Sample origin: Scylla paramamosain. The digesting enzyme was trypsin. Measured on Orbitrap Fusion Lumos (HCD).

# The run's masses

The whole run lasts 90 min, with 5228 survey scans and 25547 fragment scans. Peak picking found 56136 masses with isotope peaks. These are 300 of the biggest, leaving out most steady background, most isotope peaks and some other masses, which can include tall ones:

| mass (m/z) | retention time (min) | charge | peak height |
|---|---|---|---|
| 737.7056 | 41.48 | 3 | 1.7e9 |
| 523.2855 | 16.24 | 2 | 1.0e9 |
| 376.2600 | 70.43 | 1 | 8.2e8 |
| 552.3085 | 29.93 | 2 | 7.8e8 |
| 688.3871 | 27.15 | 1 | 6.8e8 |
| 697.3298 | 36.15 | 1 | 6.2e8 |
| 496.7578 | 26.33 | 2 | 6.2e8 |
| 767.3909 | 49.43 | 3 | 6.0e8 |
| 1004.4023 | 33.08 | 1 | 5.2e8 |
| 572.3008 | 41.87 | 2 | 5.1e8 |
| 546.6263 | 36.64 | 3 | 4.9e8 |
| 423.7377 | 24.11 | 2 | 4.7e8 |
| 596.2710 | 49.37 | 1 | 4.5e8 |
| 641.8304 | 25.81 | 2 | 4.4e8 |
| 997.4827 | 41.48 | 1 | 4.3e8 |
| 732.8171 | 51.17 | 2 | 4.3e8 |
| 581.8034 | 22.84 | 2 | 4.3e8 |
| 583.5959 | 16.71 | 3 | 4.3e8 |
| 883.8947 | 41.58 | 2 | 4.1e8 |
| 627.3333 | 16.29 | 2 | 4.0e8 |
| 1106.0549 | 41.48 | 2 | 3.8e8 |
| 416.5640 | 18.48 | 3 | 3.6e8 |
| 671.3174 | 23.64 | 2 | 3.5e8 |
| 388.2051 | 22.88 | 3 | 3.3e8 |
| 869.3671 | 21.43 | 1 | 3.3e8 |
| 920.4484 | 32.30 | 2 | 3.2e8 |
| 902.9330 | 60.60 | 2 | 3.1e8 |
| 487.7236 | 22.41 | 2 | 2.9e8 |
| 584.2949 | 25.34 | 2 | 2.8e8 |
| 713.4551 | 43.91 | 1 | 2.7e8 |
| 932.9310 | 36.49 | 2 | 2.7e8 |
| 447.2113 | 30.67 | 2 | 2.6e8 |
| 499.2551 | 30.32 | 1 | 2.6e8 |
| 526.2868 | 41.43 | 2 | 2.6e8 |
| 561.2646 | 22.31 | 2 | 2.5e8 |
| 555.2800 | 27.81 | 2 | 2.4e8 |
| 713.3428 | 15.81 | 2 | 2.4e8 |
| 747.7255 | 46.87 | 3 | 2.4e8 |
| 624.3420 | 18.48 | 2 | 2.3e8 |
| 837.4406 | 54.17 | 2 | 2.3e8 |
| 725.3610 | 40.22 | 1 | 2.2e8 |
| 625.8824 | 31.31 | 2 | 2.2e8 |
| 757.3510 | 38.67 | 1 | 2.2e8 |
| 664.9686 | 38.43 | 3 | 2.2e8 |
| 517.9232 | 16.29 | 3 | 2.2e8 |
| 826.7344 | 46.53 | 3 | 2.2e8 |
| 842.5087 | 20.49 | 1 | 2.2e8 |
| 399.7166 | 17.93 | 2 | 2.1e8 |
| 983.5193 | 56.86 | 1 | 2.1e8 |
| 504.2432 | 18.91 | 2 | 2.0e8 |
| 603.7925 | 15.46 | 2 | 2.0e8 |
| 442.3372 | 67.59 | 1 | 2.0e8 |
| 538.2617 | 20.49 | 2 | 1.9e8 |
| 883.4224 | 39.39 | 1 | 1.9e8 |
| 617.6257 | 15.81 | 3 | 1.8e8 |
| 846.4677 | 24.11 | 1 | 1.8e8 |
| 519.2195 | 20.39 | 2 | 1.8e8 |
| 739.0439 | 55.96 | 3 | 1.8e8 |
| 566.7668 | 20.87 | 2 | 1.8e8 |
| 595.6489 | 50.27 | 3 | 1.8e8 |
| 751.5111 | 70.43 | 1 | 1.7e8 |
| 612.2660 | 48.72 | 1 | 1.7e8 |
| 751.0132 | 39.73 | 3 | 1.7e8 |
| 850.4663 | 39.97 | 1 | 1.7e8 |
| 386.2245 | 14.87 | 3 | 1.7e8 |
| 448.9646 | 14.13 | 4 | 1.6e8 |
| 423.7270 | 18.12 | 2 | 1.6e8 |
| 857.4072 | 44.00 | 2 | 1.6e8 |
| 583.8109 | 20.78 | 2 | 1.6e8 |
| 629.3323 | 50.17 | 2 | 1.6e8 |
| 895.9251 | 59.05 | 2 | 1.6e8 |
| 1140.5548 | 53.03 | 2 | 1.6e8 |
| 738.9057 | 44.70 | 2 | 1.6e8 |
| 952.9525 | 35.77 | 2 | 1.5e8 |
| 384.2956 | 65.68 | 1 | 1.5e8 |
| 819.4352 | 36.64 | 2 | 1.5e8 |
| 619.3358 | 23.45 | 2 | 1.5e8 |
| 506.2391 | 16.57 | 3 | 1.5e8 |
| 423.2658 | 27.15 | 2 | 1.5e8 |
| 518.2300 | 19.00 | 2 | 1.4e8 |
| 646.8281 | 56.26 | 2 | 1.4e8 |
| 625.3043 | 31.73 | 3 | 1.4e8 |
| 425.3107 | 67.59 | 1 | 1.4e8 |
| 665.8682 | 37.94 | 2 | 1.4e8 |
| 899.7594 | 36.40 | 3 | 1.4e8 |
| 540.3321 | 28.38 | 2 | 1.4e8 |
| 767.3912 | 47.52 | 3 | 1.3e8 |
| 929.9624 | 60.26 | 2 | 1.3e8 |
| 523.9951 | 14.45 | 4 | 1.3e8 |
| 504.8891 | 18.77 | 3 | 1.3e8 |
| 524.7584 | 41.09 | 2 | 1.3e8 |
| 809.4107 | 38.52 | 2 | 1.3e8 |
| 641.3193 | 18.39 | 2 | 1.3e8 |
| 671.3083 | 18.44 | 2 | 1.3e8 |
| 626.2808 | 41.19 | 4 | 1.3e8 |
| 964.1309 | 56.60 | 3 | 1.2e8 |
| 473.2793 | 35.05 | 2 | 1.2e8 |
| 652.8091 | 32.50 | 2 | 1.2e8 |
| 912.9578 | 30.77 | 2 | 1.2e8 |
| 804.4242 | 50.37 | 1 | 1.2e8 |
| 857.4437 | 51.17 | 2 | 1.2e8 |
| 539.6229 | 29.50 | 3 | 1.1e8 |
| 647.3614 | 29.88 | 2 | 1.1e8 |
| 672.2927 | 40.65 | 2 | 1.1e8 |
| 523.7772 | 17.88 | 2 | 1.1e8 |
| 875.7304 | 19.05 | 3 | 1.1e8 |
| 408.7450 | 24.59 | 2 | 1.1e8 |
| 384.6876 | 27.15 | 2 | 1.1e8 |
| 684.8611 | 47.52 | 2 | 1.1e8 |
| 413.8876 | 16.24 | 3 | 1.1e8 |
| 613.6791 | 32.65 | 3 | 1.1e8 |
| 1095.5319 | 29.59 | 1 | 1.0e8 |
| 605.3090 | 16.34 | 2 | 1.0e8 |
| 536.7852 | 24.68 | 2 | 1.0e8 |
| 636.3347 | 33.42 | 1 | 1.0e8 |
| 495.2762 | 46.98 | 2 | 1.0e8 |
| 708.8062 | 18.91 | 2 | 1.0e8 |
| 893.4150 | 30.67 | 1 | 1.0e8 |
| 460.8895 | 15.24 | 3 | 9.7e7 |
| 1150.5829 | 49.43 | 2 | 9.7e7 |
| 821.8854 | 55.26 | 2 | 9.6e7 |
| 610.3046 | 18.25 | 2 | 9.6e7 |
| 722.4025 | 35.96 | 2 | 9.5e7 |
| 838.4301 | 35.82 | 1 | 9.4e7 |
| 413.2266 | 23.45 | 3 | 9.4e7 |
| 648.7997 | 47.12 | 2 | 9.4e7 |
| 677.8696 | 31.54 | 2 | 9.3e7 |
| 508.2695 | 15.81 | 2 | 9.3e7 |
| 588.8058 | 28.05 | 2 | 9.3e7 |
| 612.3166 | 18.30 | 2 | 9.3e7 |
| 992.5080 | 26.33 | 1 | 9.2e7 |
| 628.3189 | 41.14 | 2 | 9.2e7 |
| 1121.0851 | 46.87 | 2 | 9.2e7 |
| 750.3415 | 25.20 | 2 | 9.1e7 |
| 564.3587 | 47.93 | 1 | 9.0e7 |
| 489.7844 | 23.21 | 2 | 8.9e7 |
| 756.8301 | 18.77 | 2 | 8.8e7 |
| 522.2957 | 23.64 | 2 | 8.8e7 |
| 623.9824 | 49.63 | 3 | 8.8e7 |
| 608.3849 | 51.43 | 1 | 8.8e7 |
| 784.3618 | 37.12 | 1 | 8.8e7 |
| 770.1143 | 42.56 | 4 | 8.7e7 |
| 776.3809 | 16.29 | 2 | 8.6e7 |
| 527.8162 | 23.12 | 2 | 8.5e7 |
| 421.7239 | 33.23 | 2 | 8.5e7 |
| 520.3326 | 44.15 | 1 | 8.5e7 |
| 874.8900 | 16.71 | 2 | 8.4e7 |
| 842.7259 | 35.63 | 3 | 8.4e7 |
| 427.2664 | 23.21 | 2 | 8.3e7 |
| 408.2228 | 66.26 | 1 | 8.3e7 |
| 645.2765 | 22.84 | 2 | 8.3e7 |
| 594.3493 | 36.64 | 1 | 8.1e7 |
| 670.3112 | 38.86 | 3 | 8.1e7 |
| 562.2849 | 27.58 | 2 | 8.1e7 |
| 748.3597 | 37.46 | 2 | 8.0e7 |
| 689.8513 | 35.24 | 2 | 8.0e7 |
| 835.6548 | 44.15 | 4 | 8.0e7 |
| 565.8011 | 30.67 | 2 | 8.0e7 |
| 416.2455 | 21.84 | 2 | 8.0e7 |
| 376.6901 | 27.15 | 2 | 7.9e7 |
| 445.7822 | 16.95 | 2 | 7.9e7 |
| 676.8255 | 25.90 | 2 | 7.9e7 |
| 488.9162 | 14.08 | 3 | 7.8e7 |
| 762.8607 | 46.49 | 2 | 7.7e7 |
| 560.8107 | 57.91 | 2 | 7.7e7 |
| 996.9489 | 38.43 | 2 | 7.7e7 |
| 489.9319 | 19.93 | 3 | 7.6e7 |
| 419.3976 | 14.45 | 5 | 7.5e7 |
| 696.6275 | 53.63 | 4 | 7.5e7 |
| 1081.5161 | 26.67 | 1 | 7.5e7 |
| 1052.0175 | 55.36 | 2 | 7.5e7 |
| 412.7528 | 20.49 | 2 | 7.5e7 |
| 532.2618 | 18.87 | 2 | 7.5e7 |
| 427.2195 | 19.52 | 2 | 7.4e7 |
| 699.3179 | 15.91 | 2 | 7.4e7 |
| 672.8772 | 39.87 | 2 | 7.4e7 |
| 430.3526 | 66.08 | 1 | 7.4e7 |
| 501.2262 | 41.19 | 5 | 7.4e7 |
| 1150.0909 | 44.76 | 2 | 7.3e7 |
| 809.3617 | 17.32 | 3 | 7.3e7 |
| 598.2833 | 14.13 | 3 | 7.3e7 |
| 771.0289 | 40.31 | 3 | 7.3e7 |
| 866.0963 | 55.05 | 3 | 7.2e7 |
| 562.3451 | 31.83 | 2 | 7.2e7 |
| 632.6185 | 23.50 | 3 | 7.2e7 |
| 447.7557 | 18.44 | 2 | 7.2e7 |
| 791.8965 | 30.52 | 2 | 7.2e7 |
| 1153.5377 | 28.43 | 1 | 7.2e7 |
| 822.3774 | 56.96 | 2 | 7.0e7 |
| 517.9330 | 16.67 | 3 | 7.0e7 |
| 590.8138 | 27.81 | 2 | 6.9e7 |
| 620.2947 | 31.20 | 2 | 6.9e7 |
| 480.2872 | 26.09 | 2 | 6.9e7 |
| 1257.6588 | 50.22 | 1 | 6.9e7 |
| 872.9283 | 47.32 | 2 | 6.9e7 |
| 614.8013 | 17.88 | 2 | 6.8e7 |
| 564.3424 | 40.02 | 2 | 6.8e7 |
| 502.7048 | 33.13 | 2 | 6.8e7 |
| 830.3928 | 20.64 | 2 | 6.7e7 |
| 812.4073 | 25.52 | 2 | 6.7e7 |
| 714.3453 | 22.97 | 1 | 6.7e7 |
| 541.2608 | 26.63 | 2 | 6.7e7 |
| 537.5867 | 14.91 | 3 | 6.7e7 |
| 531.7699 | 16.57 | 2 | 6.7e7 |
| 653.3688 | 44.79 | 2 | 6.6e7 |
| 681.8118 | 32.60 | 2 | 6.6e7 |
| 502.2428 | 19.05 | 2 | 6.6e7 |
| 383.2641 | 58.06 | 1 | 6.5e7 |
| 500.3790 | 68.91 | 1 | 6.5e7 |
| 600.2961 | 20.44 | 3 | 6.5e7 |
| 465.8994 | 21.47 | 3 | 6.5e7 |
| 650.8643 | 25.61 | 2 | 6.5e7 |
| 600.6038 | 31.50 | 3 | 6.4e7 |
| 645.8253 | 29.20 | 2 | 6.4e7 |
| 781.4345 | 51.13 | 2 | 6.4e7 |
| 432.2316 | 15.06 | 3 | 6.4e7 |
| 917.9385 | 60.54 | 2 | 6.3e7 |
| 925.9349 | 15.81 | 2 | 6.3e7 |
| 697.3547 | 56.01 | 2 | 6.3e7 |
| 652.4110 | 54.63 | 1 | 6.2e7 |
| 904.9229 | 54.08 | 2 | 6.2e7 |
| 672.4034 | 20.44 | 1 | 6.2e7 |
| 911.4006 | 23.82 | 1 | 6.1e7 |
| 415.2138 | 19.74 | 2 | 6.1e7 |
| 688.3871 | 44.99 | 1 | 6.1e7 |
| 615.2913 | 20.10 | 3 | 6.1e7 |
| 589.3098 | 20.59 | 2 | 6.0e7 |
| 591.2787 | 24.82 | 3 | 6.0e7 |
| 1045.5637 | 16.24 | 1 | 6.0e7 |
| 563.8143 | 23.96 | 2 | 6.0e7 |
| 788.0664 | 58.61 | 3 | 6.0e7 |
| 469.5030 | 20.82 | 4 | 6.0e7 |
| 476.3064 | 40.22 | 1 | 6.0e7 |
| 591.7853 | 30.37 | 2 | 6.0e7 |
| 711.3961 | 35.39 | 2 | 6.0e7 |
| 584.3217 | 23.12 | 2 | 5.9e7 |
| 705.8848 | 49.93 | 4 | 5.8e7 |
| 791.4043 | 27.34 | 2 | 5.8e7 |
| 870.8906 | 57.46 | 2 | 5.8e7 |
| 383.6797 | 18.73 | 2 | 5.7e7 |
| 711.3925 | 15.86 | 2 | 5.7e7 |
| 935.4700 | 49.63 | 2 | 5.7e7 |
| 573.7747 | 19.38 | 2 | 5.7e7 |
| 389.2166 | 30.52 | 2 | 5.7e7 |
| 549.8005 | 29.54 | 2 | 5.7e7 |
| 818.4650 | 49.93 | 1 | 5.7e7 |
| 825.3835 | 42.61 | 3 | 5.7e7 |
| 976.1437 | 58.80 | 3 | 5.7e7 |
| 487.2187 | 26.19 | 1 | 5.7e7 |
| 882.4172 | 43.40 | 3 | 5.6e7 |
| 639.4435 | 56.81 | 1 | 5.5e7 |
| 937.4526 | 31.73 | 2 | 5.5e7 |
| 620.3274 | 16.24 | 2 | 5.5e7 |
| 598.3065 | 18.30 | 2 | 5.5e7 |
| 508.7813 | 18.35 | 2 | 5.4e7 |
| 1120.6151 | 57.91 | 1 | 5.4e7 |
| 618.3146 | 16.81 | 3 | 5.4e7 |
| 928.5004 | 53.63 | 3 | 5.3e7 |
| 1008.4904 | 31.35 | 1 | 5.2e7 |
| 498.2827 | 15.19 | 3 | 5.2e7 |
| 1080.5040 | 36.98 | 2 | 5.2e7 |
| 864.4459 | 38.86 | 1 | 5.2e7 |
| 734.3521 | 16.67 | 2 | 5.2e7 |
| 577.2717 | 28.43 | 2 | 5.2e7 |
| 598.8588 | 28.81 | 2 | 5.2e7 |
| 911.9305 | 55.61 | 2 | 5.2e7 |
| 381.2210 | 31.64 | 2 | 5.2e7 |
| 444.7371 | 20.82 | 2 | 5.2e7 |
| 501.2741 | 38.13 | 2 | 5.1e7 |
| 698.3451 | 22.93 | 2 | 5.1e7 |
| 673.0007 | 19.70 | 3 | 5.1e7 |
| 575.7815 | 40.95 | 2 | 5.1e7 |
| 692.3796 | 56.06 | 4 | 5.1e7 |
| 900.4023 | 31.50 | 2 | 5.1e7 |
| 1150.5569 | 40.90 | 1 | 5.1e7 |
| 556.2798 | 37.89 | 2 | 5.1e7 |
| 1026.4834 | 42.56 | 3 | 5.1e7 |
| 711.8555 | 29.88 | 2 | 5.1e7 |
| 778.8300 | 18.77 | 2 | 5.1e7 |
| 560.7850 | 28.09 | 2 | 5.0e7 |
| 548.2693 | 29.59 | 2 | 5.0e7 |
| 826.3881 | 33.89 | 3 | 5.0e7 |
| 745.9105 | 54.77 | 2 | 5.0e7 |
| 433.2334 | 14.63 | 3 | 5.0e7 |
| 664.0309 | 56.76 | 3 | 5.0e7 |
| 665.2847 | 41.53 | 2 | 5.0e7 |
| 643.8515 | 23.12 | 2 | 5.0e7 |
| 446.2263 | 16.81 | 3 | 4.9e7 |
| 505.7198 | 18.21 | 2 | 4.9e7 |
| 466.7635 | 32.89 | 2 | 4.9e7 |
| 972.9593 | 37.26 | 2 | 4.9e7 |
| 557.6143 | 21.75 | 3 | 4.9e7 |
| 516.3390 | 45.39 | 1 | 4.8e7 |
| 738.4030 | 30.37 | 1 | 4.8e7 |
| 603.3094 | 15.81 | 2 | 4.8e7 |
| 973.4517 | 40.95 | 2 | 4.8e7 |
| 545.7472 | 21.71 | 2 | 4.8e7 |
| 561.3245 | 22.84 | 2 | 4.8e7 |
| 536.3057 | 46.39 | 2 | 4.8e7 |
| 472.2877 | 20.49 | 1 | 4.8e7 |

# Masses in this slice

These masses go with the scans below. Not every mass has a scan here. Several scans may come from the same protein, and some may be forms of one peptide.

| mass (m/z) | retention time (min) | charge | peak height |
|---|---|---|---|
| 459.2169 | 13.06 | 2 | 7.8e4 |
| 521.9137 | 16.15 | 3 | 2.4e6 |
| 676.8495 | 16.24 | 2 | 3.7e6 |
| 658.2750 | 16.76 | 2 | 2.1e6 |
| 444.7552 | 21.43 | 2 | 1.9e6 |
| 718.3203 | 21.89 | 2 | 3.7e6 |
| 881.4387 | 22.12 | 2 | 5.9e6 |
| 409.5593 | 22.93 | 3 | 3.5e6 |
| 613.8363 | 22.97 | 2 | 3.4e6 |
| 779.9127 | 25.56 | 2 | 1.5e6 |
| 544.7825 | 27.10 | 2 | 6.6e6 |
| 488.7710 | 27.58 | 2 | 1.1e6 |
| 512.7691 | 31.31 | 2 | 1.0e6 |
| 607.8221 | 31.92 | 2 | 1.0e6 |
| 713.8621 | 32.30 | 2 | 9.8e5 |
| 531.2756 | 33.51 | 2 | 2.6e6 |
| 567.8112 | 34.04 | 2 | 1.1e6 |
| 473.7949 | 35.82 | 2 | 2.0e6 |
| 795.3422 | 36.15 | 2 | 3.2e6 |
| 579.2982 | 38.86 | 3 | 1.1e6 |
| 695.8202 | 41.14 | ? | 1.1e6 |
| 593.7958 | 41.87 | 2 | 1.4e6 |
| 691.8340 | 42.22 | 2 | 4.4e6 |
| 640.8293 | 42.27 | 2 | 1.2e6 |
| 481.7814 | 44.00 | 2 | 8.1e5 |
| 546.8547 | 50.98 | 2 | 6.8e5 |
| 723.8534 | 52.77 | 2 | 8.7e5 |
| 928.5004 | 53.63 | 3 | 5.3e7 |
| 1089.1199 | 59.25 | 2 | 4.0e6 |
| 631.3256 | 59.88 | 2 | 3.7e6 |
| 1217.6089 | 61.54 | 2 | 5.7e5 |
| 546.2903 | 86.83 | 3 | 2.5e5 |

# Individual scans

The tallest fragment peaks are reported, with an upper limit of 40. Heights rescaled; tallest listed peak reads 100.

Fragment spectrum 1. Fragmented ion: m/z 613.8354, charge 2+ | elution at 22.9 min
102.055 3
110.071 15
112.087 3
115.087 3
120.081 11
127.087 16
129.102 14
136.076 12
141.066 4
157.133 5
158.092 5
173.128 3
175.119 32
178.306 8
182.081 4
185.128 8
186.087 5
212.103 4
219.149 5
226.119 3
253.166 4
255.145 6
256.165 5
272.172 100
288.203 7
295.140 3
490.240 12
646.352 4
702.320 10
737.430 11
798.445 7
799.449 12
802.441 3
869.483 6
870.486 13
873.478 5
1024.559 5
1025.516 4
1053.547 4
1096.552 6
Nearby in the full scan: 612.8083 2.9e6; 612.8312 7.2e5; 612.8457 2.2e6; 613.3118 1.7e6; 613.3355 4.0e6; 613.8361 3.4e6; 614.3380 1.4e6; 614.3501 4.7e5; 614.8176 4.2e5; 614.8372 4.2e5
Sequence: IAALRPDWER
Match confidence: 99%
Source protein: Dystonin (O3P69_016548, A0AAW0SHI8)
Peak annotations:
ion	m/z
y1	175.119
y3	490.240
y5	702.320
b2	185.128
b3	256.165
b7	737.430
y1-NH3	158.092
y8-NH3	1025.516
y9-NH3	1096.552
a2	157.133
Imm-E	102.055
Imm-R-NH3	112.087

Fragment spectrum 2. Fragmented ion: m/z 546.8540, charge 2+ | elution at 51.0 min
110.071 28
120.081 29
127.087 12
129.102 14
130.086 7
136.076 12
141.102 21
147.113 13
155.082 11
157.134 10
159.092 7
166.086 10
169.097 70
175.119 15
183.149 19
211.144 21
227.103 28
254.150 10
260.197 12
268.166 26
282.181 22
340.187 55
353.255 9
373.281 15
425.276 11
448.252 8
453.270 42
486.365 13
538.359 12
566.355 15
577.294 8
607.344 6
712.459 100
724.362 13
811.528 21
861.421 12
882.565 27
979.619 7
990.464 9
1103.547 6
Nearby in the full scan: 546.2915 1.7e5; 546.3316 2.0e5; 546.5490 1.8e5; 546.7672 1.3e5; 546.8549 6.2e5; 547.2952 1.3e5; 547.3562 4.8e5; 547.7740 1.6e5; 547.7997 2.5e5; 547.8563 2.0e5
Sequence: LPAVPEILLK
Match confidence: 99%
Source protein: Large ribosomal subunit protein uL30 (O3P69_017726, A0AAW0SIK3)
Peak annotations:
ion	m/z
y1	147.113
y2	260.197
y3	373.281
y4	486.365
y6	712.459
y7	811.528
y8	882.565
y9	979.619
b2	211.144
b3	282.181
b6	607.344
y1-H2O	129.102
y1-NH3	130.086
a2	183.149
internal-PAV	268.166
internal-PEI	340.187
internal-PEIL	453.270
internal-PEILL	566.355

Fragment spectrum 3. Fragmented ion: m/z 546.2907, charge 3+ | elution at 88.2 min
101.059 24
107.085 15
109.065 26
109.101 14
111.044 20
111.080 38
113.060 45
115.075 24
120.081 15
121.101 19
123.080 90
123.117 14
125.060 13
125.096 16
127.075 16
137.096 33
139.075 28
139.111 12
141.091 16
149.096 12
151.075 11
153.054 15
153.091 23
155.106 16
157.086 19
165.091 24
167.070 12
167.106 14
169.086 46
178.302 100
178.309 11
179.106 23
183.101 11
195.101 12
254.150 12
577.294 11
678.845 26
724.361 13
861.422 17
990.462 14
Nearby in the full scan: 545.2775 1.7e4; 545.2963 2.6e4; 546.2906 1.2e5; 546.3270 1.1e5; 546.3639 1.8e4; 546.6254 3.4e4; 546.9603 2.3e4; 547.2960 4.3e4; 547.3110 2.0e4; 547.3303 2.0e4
Sequence: no confident match

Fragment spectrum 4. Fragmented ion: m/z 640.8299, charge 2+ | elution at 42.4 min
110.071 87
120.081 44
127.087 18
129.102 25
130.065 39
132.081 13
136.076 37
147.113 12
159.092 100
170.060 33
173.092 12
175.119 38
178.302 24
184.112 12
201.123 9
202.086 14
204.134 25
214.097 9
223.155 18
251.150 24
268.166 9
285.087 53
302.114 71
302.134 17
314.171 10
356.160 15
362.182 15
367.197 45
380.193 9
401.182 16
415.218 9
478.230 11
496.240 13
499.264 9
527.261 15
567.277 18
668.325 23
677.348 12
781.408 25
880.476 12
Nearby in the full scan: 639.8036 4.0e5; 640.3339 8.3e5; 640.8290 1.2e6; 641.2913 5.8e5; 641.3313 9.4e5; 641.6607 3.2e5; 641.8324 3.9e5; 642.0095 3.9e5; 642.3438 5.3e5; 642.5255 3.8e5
Sequence: WDVVLTAEYGK
Match confidence: 99%
Source protein: Uncharacterized protein (O3P69_005600, A0AAW0U6F9)
Peak annotations:
ion	m/z
y1	147.113
y2	204.134
y3	367.197
y4	496.240
y5	567.277
y6	668.325
y7	781.408
y8	880.476
b2	302.114
b3	401.182
y1-H2O	129.102
y4-H2O	478.230
internal-TA	173.092
internal-TAE	302.134
internal-DVV	314.171
internal-LTAE	415.218
Imm-Y	136.076
Imm-W	159.092

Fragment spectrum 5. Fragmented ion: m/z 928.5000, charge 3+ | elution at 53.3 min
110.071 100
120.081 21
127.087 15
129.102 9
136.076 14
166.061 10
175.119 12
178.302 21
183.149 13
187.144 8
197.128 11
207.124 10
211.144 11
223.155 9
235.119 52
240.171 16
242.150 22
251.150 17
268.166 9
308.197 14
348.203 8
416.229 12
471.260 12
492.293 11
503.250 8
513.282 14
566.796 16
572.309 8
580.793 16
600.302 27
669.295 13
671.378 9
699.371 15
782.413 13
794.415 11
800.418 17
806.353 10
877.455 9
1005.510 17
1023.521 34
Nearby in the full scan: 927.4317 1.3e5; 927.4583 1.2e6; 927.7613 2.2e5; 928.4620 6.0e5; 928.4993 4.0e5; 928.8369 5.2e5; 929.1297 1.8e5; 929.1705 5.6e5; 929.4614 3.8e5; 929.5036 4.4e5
Sequence: unassigned

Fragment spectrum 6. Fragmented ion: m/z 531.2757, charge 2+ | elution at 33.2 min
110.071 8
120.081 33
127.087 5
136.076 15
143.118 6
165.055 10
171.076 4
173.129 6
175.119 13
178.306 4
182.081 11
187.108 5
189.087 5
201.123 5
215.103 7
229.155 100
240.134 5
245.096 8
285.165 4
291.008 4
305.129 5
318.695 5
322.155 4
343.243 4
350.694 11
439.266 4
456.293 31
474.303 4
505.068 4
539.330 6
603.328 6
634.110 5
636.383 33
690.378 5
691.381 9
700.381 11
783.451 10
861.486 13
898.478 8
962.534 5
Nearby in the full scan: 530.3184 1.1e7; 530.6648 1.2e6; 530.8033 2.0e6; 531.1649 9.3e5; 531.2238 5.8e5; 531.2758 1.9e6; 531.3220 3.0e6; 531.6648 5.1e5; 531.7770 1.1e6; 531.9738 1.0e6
Sequence: VDFPM[Oxidation]PAIR
Match confidence: 99%
Source protein: Cytochrome c oxidase subunit 4 (O3P69_020224, A0AAW0TNF3)
Peak annotations:
ion	m/z
y1	175.119
y4	456.293
y5	603.328
y6	700.381
y6^2	350.694
b2	215.103
y4-NH3	439.266
y5-CH4SO	539.330
y6-CH4SO	636.383
y6-CH4SO^2	318.695
y7-CH4SO	783.451
y8-CH4SO	898.478
a2	187.108
Imm-F	120.081

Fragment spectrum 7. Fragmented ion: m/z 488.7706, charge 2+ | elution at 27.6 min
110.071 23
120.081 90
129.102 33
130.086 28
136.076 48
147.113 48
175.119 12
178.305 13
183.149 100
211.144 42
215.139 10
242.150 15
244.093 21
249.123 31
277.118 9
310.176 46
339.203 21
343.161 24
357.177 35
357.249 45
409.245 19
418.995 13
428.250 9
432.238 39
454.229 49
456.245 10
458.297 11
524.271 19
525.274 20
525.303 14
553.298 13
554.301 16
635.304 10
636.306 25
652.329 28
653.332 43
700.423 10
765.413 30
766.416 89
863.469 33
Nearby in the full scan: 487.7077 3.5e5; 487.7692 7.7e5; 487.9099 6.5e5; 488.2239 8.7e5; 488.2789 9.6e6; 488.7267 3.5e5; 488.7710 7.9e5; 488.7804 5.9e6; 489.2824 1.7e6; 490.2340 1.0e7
Sequence: FEELTPIK
Match confidence: 98%
Source protein: Glutathione S-transferase (O3P69_015241, A0AAW0T3Z3)
Peak annotations:
ion	m/z
y1	147.113
y3	357.249
y4	458.297
y6	700.423
b2	277.118
y1-H2O	129.102
y1-NH3	130.086
a2	249.123
Imm-F	120.081

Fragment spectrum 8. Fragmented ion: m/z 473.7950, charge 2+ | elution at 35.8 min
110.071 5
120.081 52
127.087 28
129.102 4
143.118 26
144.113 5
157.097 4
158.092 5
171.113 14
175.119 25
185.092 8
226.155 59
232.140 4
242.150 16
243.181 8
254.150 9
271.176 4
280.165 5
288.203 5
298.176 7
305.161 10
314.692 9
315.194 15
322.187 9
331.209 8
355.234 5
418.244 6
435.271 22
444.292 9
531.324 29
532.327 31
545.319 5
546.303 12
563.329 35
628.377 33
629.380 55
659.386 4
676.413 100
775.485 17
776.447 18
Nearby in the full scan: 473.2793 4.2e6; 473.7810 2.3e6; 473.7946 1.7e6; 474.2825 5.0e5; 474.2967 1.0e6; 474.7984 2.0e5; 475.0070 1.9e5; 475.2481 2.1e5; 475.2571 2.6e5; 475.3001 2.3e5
Sequence: K[Carbamyl]VLQLFR
Match confidence: 80%
Also possible: [Carbamyl]-KVLQLFR - 10%
Source protein: Large ribosomal subunit protein uL30 (O3P69_017726, A0AAW0SIK3)
Peak annotations under the best match:
ion	m/z
y1	175.119
y2	322.187
y3	435.271
y4	563.329
y5	676.413
y6	775.485
b2	271.176
y1-NH3	158.092
y2-NH3	305.161
y3-NH3	418.244
y4-H2O	545.319
y4-NH3	546.303
y5-NH3	659.386
b2-NH3	254.150
a1	144.113
a2	243.181
internal-LQ	242.150
internal-LQL	355.234
Imm-F	120.081

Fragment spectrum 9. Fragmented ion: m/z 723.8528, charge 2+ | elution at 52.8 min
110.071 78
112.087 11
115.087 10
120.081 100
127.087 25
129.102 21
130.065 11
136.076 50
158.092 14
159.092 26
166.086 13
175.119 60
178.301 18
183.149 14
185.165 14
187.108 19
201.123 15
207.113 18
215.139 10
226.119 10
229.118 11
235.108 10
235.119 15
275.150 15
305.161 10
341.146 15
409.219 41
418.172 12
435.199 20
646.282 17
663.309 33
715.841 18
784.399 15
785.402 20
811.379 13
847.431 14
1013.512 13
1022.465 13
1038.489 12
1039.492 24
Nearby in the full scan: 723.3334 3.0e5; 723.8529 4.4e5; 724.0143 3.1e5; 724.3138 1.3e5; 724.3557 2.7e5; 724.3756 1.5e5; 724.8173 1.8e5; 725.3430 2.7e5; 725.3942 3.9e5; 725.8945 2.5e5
Sequence: RYDLDFLDSFR
Match confidence: 90%
Source protein: Uncharacterized protein (O3P69_016188, A0AAW0SFR2)
Peak annotations:
ion	m/z
y1	175.119
y3	409.219
y6	784.399
b3	435.199
b5	663.309
b8	1038.489
y1-NH3	158.092
y2-NH3	305.161
b3-NH3	418.172
b5-NH3	646.282
internal-DL-CO	201.123
internal-SF-CO	207.113
internal-DL	229.118
internal-SF	235.108
Imm-R-NH3	112.087
Imm-F	120.081
Imm-Y	136.076

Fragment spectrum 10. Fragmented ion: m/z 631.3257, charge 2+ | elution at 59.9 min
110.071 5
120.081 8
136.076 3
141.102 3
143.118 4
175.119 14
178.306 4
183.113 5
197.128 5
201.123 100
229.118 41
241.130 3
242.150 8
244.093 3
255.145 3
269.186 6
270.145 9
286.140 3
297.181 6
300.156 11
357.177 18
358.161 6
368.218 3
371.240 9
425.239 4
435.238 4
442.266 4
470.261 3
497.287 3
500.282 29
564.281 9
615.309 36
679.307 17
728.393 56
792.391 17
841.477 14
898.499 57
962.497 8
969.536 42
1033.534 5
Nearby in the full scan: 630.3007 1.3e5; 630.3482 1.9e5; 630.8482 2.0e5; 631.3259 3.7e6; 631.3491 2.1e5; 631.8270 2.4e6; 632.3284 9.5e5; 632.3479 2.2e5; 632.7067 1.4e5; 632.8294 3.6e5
Sequence: DLAGLLDELM[Oxidation]R
Match confidence: 99%
Source protein: Dystonin (O3P69_016548, A0AAW0SHI8)
Peak annotations:
ion	m/z
y1	175.119
y3	435.238
y4	564.281
y5	679.307
y6	792.391
y8	962.497
y9	1033.534
b2	229.118
b3	300.156
b4	357.177
b5	470.261
y3-CH4SO	371.240
y4-CH4SO	500.282
y5-CH4SO	615.309
y6-CH4SO	728.393
y7-CH4SO	841.477
y8-CH4SO	898.499
y9-CH4SO	969.536
a2	201.123
a5	442.266
internal-LAG	242.150
internal-LDE	358.161

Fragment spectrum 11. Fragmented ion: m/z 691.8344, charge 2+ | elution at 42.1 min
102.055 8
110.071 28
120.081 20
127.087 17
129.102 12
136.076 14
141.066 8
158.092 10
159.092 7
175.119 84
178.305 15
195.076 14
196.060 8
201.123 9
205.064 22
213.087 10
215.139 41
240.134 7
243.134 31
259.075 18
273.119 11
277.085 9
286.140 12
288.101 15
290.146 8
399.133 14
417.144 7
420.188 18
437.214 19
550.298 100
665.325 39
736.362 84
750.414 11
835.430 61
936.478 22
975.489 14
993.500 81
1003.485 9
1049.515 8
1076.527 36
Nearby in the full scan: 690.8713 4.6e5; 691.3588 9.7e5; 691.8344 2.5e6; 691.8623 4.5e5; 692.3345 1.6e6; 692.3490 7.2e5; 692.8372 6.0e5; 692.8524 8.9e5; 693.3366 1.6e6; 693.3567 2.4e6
Sequence: LEM[Oxidation]GTVADIFDR
Match confidence: 99%
Source protein: Dystonin (O3P69_016548, A0AAW0SHI8)
Peak annotations:
ion	m/z
y1	175.119
y2	290.146
y3	437.214
y4	550.298
y5	665.325
y6	736.362
y7	835.430
y8	936.478
y9	993.500
b2	243.134
y1-NH3	158.092
y2-NH3	273.119
y3-NH3	420.188
y9-H2O	975.489
a2	215.139
internal-TV	201.123
internal-M[Oxidation]G	205.064
internal-EM[Oxidation]-H2O	259.075
internal-EM[Oxidation]	277.085
internal-VAD	286.140
Imm-E	102.055
Imm-F	120.081

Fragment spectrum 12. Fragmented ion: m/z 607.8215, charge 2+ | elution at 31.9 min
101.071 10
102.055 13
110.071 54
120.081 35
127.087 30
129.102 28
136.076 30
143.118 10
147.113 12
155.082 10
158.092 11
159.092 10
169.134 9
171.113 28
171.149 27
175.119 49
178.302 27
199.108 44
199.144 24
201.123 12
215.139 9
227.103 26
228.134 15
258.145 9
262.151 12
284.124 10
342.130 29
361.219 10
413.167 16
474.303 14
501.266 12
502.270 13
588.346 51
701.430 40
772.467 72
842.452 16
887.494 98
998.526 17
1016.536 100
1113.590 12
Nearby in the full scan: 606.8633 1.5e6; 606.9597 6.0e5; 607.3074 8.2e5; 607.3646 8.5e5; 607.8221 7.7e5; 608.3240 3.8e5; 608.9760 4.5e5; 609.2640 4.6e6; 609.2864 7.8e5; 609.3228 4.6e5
Sequence: TPEDAINLVSR
Match confidence: 99%
Source protein: Protein kinase domain-containing protein (O3P69_004744, A0AAW0UAV6)
Peak annotations:
ion	m/z
y1	175.119
y2	262.151
y3	361.219
y4	474.303
y5	588.346
y6	701.430
y7	772.467
y8	887.494
y9	1016.536
y10	1113.590
b2	199.108
y1-NH3	158.092
y9-H2O	998.526
a2	171.113
internal-PE	227.103
internal-IN	228.134
internal-PED	342.130
internal-PEDA	413.167
Imm-E	102.055

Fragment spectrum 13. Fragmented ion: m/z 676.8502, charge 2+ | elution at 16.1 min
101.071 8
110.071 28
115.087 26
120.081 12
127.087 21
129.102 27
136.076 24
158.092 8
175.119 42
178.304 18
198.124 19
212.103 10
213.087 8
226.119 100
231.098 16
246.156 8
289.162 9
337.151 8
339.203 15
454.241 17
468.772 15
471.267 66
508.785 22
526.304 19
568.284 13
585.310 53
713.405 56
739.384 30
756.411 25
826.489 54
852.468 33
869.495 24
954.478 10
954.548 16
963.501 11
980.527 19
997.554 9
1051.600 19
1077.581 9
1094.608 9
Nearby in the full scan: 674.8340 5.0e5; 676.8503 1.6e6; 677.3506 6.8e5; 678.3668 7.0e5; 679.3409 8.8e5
Sequence: EEPQIK[Carbamyl]NPQAR
Match confidence: 85%
Also possible: [Carbamyl]-EEPQIKNPQAR - 5%
Source protein: Dystonin (O3P69_016548, A0AAW0SHI8)
Peak annotations under the best match:
ion	m/z
y1	175.119
y2	246.156
y4	471.267
y5	585.310
y6	756.411
y7	869.495
y8	997.554
y9	1094.608
y1-NH3	158.092
y4-NH3	454.241
y5-NH3	568.284
y6-NH3	739.384
y7-NH3	852.468
y8-NH3	980.527
y9-NH3	1077.581
a2	231.098
internal-PQ-CO	198.124
internal-NP	212.103
internal-PQ	226.119
internal-PQI	339.203
Imm-Q	101.071

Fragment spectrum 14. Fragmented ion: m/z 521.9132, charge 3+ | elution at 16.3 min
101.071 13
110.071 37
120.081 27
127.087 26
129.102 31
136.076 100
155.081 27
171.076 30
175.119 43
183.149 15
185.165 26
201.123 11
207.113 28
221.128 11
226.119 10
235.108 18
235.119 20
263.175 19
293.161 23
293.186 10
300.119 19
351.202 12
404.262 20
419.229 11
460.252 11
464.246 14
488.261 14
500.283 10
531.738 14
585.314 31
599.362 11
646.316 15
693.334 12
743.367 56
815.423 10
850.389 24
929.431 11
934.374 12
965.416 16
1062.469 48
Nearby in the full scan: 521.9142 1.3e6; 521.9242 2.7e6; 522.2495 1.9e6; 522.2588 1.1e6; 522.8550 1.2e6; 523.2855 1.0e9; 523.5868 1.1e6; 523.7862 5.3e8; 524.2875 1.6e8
Sequence: YAGPLPDSEDDTRK
Match confidence: 90%
Source protein: Dystonin (O3P69_016548, A0AAW0SHI8)
Peak annotations:
ion	m/z
y3	404.262
y7	850.389
y8	965.416
y9	1062.469
y9^2	531.738
b2	235.108
y1-H2O	129.102
a2	207.113
internal-AGP	226.119
internal-PDS	300.119
Imm-Y	136.076

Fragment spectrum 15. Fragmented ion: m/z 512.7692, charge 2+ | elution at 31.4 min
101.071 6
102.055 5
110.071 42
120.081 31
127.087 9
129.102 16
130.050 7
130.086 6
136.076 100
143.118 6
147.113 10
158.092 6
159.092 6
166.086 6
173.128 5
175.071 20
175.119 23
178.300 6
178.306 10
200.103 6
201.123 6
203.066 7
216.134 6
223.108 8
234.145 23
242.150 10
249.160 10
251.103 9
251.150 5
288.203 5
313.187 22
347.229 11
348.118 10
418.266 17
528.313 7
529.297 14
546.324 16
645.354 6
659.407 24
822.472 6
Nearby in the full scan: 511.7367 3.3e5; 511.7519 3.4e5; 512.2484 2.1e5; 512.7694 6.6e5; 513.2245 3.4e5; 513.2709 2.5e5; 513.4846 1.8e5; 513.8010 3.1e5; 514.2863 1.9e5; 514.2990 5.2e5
Sequence: DSYLQALSK
Match confidence: 99%
Source protein: Glutathione S-transferase (O3P69_015241, A0AAW0T3Z3)
Peak annotations:
ion	m/z
y1	147.113
y2	234.145
y3	347.229
y4	418.266
y5	546.324
y6	659.407
y7	822.472
b2	203.066
y1-H2O	129.102
y1-NH3	130.086
y2-H2O	216.134
y4-NH3^2	201.123
y5-H2O	528.313
y5-NH3	529.297
b3-H2O	348.118
a2	175.071
internal-QA	200.103
internal-SY-CO	223.108
internal-LQ	242.150
internal-SY	251.103
internal-LQA	313.187
Imm-Q	101.071
Imm-Y	136.076

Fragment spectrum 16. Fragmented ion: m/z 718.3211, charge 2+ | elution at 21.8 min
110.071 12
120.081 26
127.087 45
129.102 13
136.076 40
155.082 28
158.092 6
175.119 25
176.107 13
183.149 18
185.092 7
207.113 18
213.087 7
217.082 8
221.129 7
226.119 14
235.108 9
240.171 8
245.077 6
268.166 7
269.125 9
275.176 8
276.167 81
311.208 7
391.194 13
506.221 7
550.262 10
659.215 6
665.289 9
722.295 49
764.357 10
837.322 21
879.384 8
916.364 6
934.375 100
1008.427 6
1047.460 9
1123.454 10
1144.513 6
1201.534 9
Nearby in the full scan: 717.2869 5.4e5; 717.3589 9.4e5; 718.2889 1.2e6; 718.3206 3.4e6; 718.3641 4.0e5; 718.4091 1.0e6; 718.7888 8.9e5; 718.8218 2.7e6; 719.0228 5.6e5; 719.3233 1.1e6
Against scan 14, the neutral mass is about 128.09 Da lighter. The peaks in common include scan 14's b2. Shifted by that mass: scan 14's y3 to 276.167 (y2 here), y7 to 722.295 (y6 here), y8 to 837.322 (y7 here), y9 to 934.375 (y8 here).
Sequence: YAGPLPDSEDDTR
Match confidence: 99%
Source protein: Dystonin (O3P69_016548, A0AAW0SHI8)
Peak annotations:
ion	m/z
y1	175.119
y2	276.167
y3	391.194
y4	506.221
y6	722.295
y7	837.322
y8	934.375
y9	1047.460
y10	1144.513
y11	1201.534
b2	235.108
y1-NH3	158.092
y8-H2O	916.364
a2	207.113
internal-GP-CO	127.087
internal-GP	155.082
internal-PD-CO	185.092
internal-PD	213.087
internal-SE	217.082
internal-AGP	226.119
internal-ED	245.077
internal-GPL	268.166
internal-PDSEDD	659.215
Imm-Y	136.076

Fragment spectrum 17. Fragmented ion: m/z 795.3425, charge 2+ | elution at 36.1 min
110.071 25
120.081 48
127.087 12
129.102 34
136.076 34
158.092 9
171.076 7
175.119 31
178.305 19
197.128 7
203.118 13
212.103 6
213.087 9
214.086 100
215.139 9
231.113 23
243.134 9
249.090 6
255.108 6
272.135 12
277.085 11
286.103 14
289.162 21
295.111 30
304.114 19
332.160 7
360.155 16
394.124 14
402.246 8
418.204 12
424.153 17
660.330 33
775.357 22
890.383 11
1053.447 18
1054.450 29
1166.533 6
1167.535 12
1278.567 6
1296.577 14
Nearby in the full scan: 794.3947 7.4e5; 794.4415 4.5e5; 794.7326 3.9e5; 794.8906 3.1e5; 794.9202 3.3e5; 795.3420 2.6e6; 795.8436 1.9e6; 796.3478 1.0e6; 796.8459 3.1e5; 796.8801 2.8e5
Sequence: FM[Oxidation]EIYDDLEENR
Match confidence: 99%
Source protein: Dystonin (O3P69_016548, A0AAW0SHI8)
Peak annotations:
ion	m/z
y1	175.119
y2	289.162
y3	418.204
y5	660.330
y6	775.357
y7	890.383
y8	1053.447
y9	1166.533
b2	295.111
b3	424.153
y1-NH3	158.092
y2-NH3	272.135
b2-CH4SO	231.113
b3-CH4SO	360.155
internal-EI-CO	215.139
internal-EI	243.134
internal-M[Oxidation]E-CO	249.090
internal-M[Oxidation]E	277.085
internal-YDD	394.124
Imm-F	120.081
Imm-Y	136.076

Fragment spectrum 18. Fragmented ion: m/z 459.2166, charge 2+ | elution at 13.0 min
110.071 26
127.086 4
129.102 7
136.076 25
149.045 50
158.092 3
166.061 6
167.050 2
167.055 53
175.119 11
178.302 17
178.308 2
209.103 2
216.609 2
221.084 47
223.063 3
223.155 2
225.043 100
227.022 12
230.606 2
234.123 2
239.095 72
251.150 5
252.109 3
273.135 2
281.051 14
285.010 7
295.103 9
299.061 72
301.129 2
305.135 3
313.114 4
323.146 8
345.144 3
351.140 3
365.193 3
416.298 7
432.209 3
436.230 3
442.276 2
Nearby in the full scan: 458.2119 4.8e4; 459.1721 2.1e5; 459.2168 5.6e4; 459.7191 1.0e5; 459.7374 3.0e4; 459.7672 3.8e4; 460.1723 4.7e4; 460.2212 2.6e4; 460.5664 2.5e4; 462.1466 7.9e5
Sequence: no reliable match

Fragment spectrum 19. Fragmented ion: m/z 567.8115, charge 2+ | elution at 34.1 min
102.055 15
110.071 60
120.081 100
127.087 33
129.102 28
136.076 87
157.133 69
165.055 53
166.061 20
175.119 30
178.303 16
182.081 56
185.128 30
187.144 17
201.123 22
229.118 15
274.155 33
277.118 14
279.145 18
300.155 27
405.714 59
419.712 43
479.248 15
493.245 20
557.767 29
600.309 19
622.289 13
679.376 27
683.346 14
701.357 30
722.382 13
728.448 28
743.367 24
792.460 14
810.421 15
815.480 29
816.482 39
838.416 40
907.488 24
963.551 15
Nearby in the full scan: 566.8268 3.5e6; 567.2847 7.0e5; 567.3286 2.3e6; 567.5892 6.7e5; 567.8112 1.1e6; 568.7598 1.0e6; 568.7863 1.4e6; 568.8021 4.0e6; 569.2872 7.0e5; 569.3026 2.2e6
Sequence: ALDLGFK[Carbamyl]EAK
Match confidence: 30%
Source protein: Dystonin (O3P69_016548, A0AAW0SHI8), if the peptide is right
Peak annotations:
ion	m/z
y6	722.382
b2	185.128
b3	300.155
y1-H2O	129.102
y2-NH3	201.123
a2	157.133
Imm-E	102.055
Imm-F	120.081

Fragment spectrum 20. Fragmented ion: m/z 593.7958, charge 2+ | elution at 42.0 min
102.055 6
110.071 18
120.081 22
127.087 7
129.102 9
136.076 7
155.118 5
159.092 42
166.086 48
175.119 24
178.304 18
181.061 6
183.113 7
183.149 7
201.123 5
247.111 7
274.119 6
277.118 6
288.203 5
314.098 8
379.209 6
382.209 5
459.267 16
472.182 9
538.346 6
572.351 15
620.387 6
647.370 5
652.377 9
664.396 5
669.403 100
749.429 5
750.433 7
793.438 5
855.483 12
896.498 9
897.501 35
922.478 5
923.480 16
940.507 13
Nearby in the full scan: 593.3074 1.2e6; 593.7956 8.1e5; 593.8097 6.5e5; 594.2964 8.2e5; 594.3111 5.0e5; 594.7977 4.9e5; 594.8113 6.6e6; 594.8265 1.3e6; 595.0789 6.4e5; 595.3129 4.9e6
Sequence: ESDWPLGNLR
Match confidence: 99%
Source protein: Dystonin (O3P69_016548, A0AAW0SHI8)
Peak annotations:
ion	m/z
y1	175.119
y2	288.203
y4	459.267
y5	572.351
y6	669.403
y7	855.483
y6-NH3	652.377
b3-H2O	314.098
a1	102.055
internal-PLGN	382.209
Imm-W	159.092

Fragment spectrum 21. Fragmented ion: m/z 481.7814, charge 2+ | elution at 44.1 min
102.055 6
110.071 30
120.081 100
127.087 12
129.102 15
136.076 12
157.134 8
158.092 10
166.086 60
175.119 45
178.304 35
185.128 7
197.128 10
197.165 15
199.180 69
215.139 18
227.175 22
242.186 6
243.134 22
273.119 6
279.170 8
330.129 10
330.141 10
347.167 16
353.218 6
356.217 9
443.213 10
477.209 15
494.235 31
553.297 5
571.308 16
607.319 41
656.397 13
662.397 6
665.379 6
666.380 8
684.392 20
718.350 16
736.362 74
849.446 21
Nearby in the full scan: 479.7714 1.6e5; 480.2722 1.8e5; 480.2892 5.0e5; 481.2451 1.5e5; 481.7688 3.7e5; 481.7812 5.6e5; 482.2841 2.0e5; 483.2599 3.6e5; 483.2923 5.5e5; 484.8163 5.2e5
Sequence: KLEEALLF
Match confidence: 98%
Source protein: Dystonin (O3P69_016548, A0AAW0SHI8)
Peak annotations:
ion	m/z
y1	166.086
y2	279.170
b2	242.186
b5	571.308
b6	684.392
b3-H2O	353.218
b5-H2O	553.297
b6-H2O	666.380
a6	656.397
internal-EEA	330.129
internal-LEEA	443.213
Imm-E	102.055
Imm-F	120.081

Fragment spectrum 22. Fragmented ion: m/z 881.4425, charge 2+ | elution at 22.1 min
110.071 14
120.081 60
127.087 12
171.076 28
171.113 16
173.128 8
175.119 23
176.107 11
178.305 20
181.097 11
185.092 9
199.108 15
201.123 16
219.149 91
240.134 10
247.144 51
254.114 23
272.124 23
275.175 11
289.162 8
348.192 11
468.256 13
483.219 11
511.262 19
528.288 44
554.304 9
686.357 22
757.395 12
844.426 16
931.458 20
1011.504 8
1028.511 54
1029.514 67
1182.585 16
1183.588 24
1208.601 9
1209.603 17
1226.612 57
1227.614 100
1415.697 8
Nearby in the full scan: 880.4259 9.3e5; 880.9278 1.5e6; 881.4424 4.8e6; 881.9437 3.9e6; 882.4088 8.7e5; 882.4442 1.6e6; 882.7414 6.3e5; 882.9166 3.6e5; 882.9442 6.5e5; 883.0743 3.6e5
Sequence: FVTSTPTPSSAGTPAAGGR
Match confidence: 99%
Source protein: Dystonin (O3P69_016548, A0AAW0SHI8)
Peak annotations:
ion	m/z
y1	175.119
y3	289.162
y6	528.288
y8	686.357
y9	757.395
y10	844.426
y11	931.458
y12	1028.511
y14	1226.612
b2	247.144
b3	348.192
y6-NH3	511.262
y14-H2O	1208.601
a2	219.149
internal-TP-CO	171.113
internal-VT-CO	173.128
internal-TP-H2O	181.097
internal-PS	185.092
internal-TP	199.108
internal-VT	201.123
internal-PAA	240.134
internal-PSS-H2O	254.114
internal-PSS	272.124
Imm-F	120.081
y12 M+1	1029.514

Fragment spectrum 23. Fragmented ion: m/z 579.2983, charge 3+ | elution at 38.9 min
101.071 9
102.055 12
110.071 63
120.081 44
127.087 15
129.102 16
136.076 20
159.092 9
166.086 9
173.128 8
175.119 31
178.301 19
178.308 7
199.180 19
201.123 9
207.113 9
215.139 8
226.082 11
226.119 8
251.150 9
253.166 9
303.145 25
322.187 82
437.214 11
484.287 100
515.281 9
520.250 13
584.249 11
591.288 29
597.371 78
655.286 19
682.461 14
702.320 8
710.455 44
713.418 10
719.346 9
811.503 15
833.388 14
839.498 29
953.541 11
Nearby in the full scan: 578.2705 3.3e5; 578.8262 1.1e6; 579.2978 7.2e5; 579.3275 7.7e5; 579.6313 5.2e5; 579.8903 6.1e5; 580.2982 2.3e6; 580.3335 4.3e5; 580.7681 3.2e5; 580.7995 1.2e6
Sequence: IRVDILENQAM[Oxidation]DFR
Match confidence: 99%
Source protein: Glutathione S-transferase (O3P69_015241, A0AAW0T3Z3)
Peak annotations:
ion	m/z
y1	175.119
y2	322.187
y3	437.214
y4	584.249
y5	655.286
b4	484.287
b5	597.371
b6	710.455
b7	839.498
b8	953.541
y4-CH4SO	520.250
y5-CH4SO	591.288
y6-CH4SO	719.346
y7-CH4SO	833.388
b2-NH3	253.166
b2-NH3^2	127.087
a6	682.461
a7	811.503
Imm-Q	101.071
Imm-E	102.055
Imm-F	120.081

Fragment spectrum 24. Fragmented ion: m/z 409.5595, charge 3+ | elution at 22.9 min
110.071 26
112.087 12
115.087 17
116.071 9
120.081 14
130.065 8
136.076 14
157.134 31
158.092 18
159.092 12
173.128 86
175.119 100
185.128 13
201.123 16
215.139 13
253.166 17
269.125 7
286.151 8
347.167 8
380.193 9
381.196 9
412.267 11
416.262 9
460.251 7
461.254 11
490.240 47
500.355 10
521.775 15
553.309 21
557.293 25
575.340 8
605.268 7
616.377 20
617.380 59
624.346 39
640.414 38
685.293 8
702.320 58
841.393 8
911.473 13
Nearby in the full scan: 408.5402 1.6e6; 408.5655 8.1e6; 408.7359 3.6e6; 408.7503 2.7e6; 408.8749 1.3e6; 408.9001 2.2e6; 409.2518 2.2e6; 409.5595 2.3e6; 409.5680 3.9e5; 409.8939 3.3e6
The same neutral mass as scan 1, in a different charge state and at about the same time. Shared peaks include scan 1's b2, y1, y3 and y5.
Sequence: IAALRPDWER
Match confidence: 99%
Source protein: Dystonin (O3P69_016548, A0AAW0SHI8)
Peak annotations:
ion	m/z
y1	175.119
y3	490.240
y4	605.268
y5	702.320
y8^2	521.775
y9^2	557.293
b2	185.128
y1-NH3	158.092
y2-H2O	286.151
y5-NH3	685.293
y6-NH3	841.393
a2	157.134
internal-AALR	412.267
Imm-R-NH3	112.087
Imm-W	159.092

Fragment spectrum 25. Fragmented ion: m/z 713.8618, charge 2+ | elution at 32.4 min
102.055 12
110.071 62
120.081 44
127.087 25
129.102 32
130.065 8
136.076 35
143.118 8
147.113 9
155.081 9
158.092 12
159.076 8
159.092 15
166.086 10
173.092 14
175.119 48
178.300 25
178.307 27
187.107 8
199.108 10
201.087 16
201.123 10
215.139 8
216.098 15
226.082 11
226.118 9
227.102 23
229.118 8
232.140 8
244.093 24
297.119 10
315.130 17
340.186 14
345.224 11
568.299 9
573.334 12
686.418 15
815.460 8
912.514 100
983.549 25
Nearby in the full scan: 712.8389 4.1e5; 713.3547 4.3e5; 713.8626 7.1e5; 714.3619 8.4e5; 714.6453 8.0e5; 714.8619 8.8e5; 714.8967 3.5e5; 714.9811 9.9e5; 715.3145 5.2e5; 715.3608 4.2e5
Sequence: AENEAPEIVEIGR
Match confidence: 99%
Source protein: D-aminoacyl-tRNA deacylase (O3P69_003462, A0AAW0UKK5)
Peak annotations:
ion	m/z
y1	175.119
y2	232.140
y3	345.224
y5	573.334
y6	686.418
y7	815.460
y8	912.514
y9	983.549
b2	201.087
b3	315.130
y1-NH3	158.092
b3-H2O	297.119
a2	173.092
internal-PEI	340.186
internal-PEIVE	568.299
Imm-E	102.055

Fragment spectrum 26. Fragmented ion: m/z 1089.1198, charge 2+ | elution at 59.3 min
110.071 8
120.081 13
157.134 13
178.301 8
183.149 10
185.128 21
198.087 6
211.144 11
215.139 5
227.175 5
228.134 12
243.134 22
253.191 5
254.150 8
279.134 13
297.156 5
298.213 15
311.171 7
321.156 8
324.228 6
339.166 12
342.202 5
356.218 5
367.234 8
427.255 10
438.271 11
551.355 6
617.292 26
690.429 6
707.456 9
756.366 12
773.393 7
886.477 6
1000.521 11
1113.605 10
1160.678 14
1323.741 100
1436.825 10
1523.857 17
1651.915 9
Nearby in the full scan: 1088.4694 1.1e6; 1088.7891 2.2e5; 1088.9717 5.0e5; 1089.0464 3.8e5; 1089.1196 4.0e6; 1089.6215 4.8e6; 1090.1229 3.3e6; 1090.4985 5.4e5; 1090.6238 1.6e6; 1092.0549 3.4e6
Sequence: ELLPNLNLRLNQNQRANR at M+1
Match confidence: 75%
Source protein: Uncharacterized protein (O3P69_016188, A0AAW0SFR2), if the peptide is right
Peak annotations:
ion	m/z
y7	886.477
y8	1000.521
y9	1113.605
b2	243.134
b3	356.218
a2	215.139

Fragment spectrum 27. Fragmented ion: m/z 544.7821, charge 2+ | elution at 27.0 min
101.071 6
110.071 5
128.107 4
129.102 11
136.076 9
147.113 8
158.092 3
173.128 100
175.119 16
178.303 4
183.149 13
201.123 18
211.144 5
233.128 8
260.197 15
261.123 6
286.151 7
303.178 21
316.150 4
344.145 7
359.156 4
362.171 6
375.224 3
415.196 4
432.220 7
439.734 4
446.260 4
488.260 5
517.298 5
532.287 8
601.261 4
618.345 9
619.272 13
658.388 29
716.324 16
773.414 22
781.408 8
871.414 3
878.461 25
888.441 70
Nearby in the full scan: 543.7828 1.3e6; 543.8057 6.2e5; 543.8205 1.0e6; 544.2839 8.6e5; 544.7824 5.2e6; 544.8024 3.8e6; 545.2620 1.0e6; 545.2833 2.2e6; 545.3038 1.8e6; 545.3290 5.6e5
Sequence: TVDDILEQR
Match confidence: 99%
Source protein: EGF-like domain-containing protein (O3P69_001466, A0AAW0UXX4)
Peak annotations:
ion	m/z
y1	175.119
y2	303.178
y3	432.220
y5	658.388
y6	773.414
y7	888.441
b2	201.123
b3	316.150
y1-NH3	158.092
y2-NH3	286.151
y3-NH3	415.196
y7-NH3	871.414
a2	173.128
internal-DDI	344.145
Imm-Q	101.071
Probable second peptide in the scan: LPPYTAADLK [z=2] - y1 147.113, b2 211.144, y2 260.197, y3 375.224, y4 446.260, y5 517.298, y6 618.345, y7 781.408, y8 878.461

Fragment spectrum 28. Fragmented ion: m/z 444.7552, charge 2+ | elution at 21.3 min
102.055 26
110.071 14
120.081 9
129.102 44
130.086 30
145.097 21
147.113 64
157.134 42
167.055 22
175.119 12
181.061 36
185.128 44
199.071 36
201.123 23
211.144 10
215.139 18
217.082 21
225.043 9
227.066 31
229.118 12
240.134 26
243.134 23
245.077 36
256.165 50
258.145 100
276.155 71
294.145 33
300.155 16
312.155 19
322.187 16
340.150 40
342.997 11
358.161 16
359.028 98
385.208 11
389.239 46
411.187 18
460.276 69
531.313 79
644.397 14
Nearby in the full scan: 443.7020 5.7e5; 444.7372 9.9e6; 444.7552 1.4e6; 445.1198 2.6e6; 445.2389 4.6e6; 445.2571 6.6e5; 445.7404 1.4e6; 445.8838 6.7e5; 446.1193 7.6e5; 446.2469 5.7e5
Sequence: TADELLVK
Match confidence: 45%
Source protein: Dystonin (O3P69_016548, A0AAW0SHI8), if the peptide is right
Peak annotations:
ion	m/z
y1	147.113
y1-H2O	129.102
y1-NH3	130.086
a2	145.097
Imm-E	102.055

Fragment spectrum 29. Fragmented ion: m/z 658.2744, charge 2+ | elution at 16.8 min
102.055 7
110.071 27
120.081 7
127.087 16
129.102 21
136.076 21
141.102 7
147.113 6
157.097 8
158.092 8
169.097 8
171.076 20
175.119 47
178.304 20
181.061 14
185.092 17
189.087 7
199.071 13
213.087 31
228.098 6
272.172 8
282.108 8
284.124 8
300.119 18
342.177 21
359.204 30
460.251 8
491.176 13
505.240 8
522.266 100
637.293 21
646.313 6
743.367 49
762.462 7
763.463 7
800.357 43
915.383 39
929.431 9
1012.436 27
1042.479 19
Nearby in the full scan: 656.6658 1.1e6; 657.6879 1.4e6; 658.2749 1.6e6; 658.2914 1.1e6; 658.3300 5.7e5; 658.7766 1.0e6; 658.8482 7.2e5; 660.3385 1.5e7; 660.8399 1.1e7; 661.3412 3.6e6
Sequence: ESSPDYDYPSR
Match confidence: 99%
Source protein: Dystonin (O3P69_016548, A0AAW0SHI8)
Peak annotations:
ion	m/z
y1	175.119
y3	359.204
y4	522.266
y5	637.293
y6	800.357
y7	915.383
y8	1012.436
y1-NH3	158.092
y3-NH3	342.177
y4-NH3	505.240
b2-H2O	199.071
a1	102.055
a2	189.087
internal-SP-CO	157.097
internal-SP	185.092
internal-PD	213.087
internal-SPD-H2O	282.108
internal-SPD	300.119
internal-PDYD	491.176
Imm-Y	136.076

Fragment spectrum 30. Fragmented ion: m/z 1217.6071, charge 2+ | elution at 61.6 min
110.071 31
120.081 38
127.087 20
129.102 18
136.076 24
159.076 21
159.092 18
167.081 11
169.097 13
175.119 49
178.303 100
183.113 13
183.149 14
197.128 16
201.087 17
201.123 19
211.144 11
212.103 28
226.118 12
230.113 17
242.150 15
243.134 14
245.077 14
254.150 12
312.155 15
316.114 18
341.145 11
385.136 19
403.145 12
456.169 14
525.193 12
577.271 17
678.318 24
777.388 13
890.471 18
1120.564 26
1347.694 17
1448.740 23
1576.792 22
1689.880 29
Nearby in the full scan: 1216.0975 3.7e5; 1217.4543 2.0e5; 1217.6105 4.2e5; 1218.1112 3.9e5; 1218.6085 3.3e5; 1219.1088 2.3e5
Sequence: ASAEDASIIQTQVTELVTSWER
Match confidence: 99%
Source protein: Dystonin (O3P69_016548, A0AAW0SHI8)
Peak annotations:
ion	m/z
y1	175.119
y4	577.271
y5	678.318
y6	777.388
y7	890.471
y9	1120.564
y11	1347.694
y12	1448.740
y13	1576.792
y14	1689.880
b2	159.076
b3	230.113
b3-H2O	212.103
b4-H2O	341.145
b5-H2O	456.169
internal-SI-H2O	183.113
internal-AE	201.087
internal-SI	201.123
internal-IQ	242.150
internal-EL	243.134
internal-ED	245.077
internal-AED	316.114
internal-SAED	403.145
Imm-W	159.092

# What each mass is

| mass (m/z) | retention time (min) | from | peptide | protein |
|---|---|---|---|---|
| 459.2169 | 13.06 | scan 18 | no label | - |
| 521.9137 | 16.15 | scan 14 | YAGPLPDSEDDTRK | Dystonin (A0AAW0SHI8) |
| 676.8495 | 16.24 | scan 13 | EEPQIK[Carbamyl]NPQAR (site uncertain) | Dystonin (A0AAW0SHI8) |
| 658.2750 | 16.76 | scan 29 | ESSPDYDYPSR | Dystonin (A0AAW0SHI8) |
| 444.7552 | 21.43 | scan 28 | TADELLVK (only a guess) | Dystonin (A0AAW0SHI8), if the peptide is right |
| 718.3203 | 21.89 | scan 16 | YAGPLPDSEDDTR | Dystonin (A0AAW0SHI8) |
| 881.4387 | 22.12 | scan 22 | FVTSTPTPSSAGTPAAGGR | Dystonin (A0AAW0SHI8) |
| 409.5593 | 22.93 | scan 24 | IAALRPDWER | Dystonin (A0AAW0SHI8) |
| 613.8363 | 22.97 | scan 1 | IAALRPDWER | Dystonin (A0AAW0SHI8) |
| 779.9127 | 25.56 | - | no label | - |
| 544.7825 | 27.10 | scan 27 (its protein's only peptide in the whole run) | TVDDILEQR | EGF-like domain-containing protein (A0AAW0UXX4) (rests on one peptide) |
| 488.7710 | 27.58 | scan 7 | FEELTPIK | Glutathione S-transferase (A0AAW0T3Z3) |
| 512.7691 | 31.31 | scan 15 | DSYLQALSK | Glutathione S-transferase (A0AAW0T3Z3) |
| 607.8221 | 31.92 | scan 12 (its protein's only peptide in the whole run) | TPEDAINLVSR | Protein kinase domain-containing protein (A0AAW0UAV6) (rests on one peptide) |
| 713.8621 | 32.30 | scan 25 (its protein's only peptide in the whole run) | AENEAPEIVEIGR | D-aminoacyl-tRNA deacylase (A0AAW0UKK5) (rests on one peptide) |
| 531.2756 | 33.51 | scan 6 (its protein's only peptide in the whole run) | VDFPM[Oxidation]PAIR | Cytochrome c oxidase subunit 4 (A0AAW0TNF3) (rests on one peptide) |
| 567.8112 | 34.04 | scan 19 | ALDLGFK[Carbamyl]EAK (only a guess) | Dystonin (A0AAW0SHI8), if the peptide is right |
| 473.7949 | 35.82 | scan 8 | K[Carbamyl]VLQLFR (site uncertain) | Large ribosomal subunit protein uL30 (A0AAW0SIK3) |
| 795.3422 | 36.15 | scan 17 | FM[Oxidation]EIYDDLEENR | Dystonin (A0AAW0SHI8) |
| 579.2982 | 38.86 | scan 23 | IRVDILENQAM[Oxidation]DFR | Glutathione S-transferase (A0AAW0T3Z3) |
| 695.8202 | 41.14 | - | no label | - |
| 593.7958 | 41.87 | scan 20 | ESDWPLGNLR | Dystonin (A0AAW0SHI8) |
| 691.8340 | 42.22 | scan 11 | LEM[Oxidation]GTVADIFDR | Dystonin (A0AAW0SHI8) |
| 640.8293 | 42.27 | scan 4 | WDVVLTAEYGK | Uncharacterized protein (A0AAW0U6F9) |
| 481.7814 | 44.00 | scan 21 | KLEEALLF | Dystonin (A0AAW0SHI8) |
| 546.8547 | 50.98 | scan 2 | LPAVPEILLK | Large ribosomal subunit protein uL30 (A0AAW0SIK3) |
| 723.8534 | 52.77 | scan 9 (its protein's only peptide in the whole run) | RYDLDFLDSFR | Uncharacterized protein (A0AAW0SFR2) (rests on one peptide) |
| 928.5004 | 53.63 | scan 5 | no label | - |
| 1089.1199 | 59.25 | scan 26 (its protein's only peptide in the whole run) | ELLPNLNLRLNQNQRANR at M+1 (uncertain) | Uncharacterized protein (A0AAW0SFR2), if the peptide is right (rests on one peptide) |
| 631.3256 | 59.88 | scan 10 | DLAGLLDELM[Oxidation]R | Dystonin (A0AAW0SHI8) |
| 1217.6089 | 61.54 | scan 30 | ASAEDASIIQTQVTELVTSWER | Dystonin (A0AAW0SHI8) |
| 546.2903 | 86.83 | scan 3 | no label | - |

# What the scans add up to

- Scans 1, 10, 11, 13, 14, 16, 17, 20, 21, 22, 24, 29 and 30: 12 peptides of Dystonin (O3P69_016548, A0AAW0SHI8). These scans cover residues 2071-2082, 2350-2357, 2427-2448, 2490-2503, 2578-2588, 2668-2678, 2736-2764, 2773-2783, 2873-2884 and 2896-2905 of its 2995 residues. Scans 19 and 28 may belong here too.
- Scans 2 and 8: 2 peptides of Large ribosomal subunit protein uL30 (O3P69_017726, A0AAW0SIK3). These scans cover residues 102-111 and 198-204 of its 339 residues.
- Scans 7, 15 and 23: 3 peptides of Glutathione S-transferase (O3P69_015241, A0AAW0T3Z3). These scans cover residues 95-108, 124-132 and 187-194 of its 217 residues.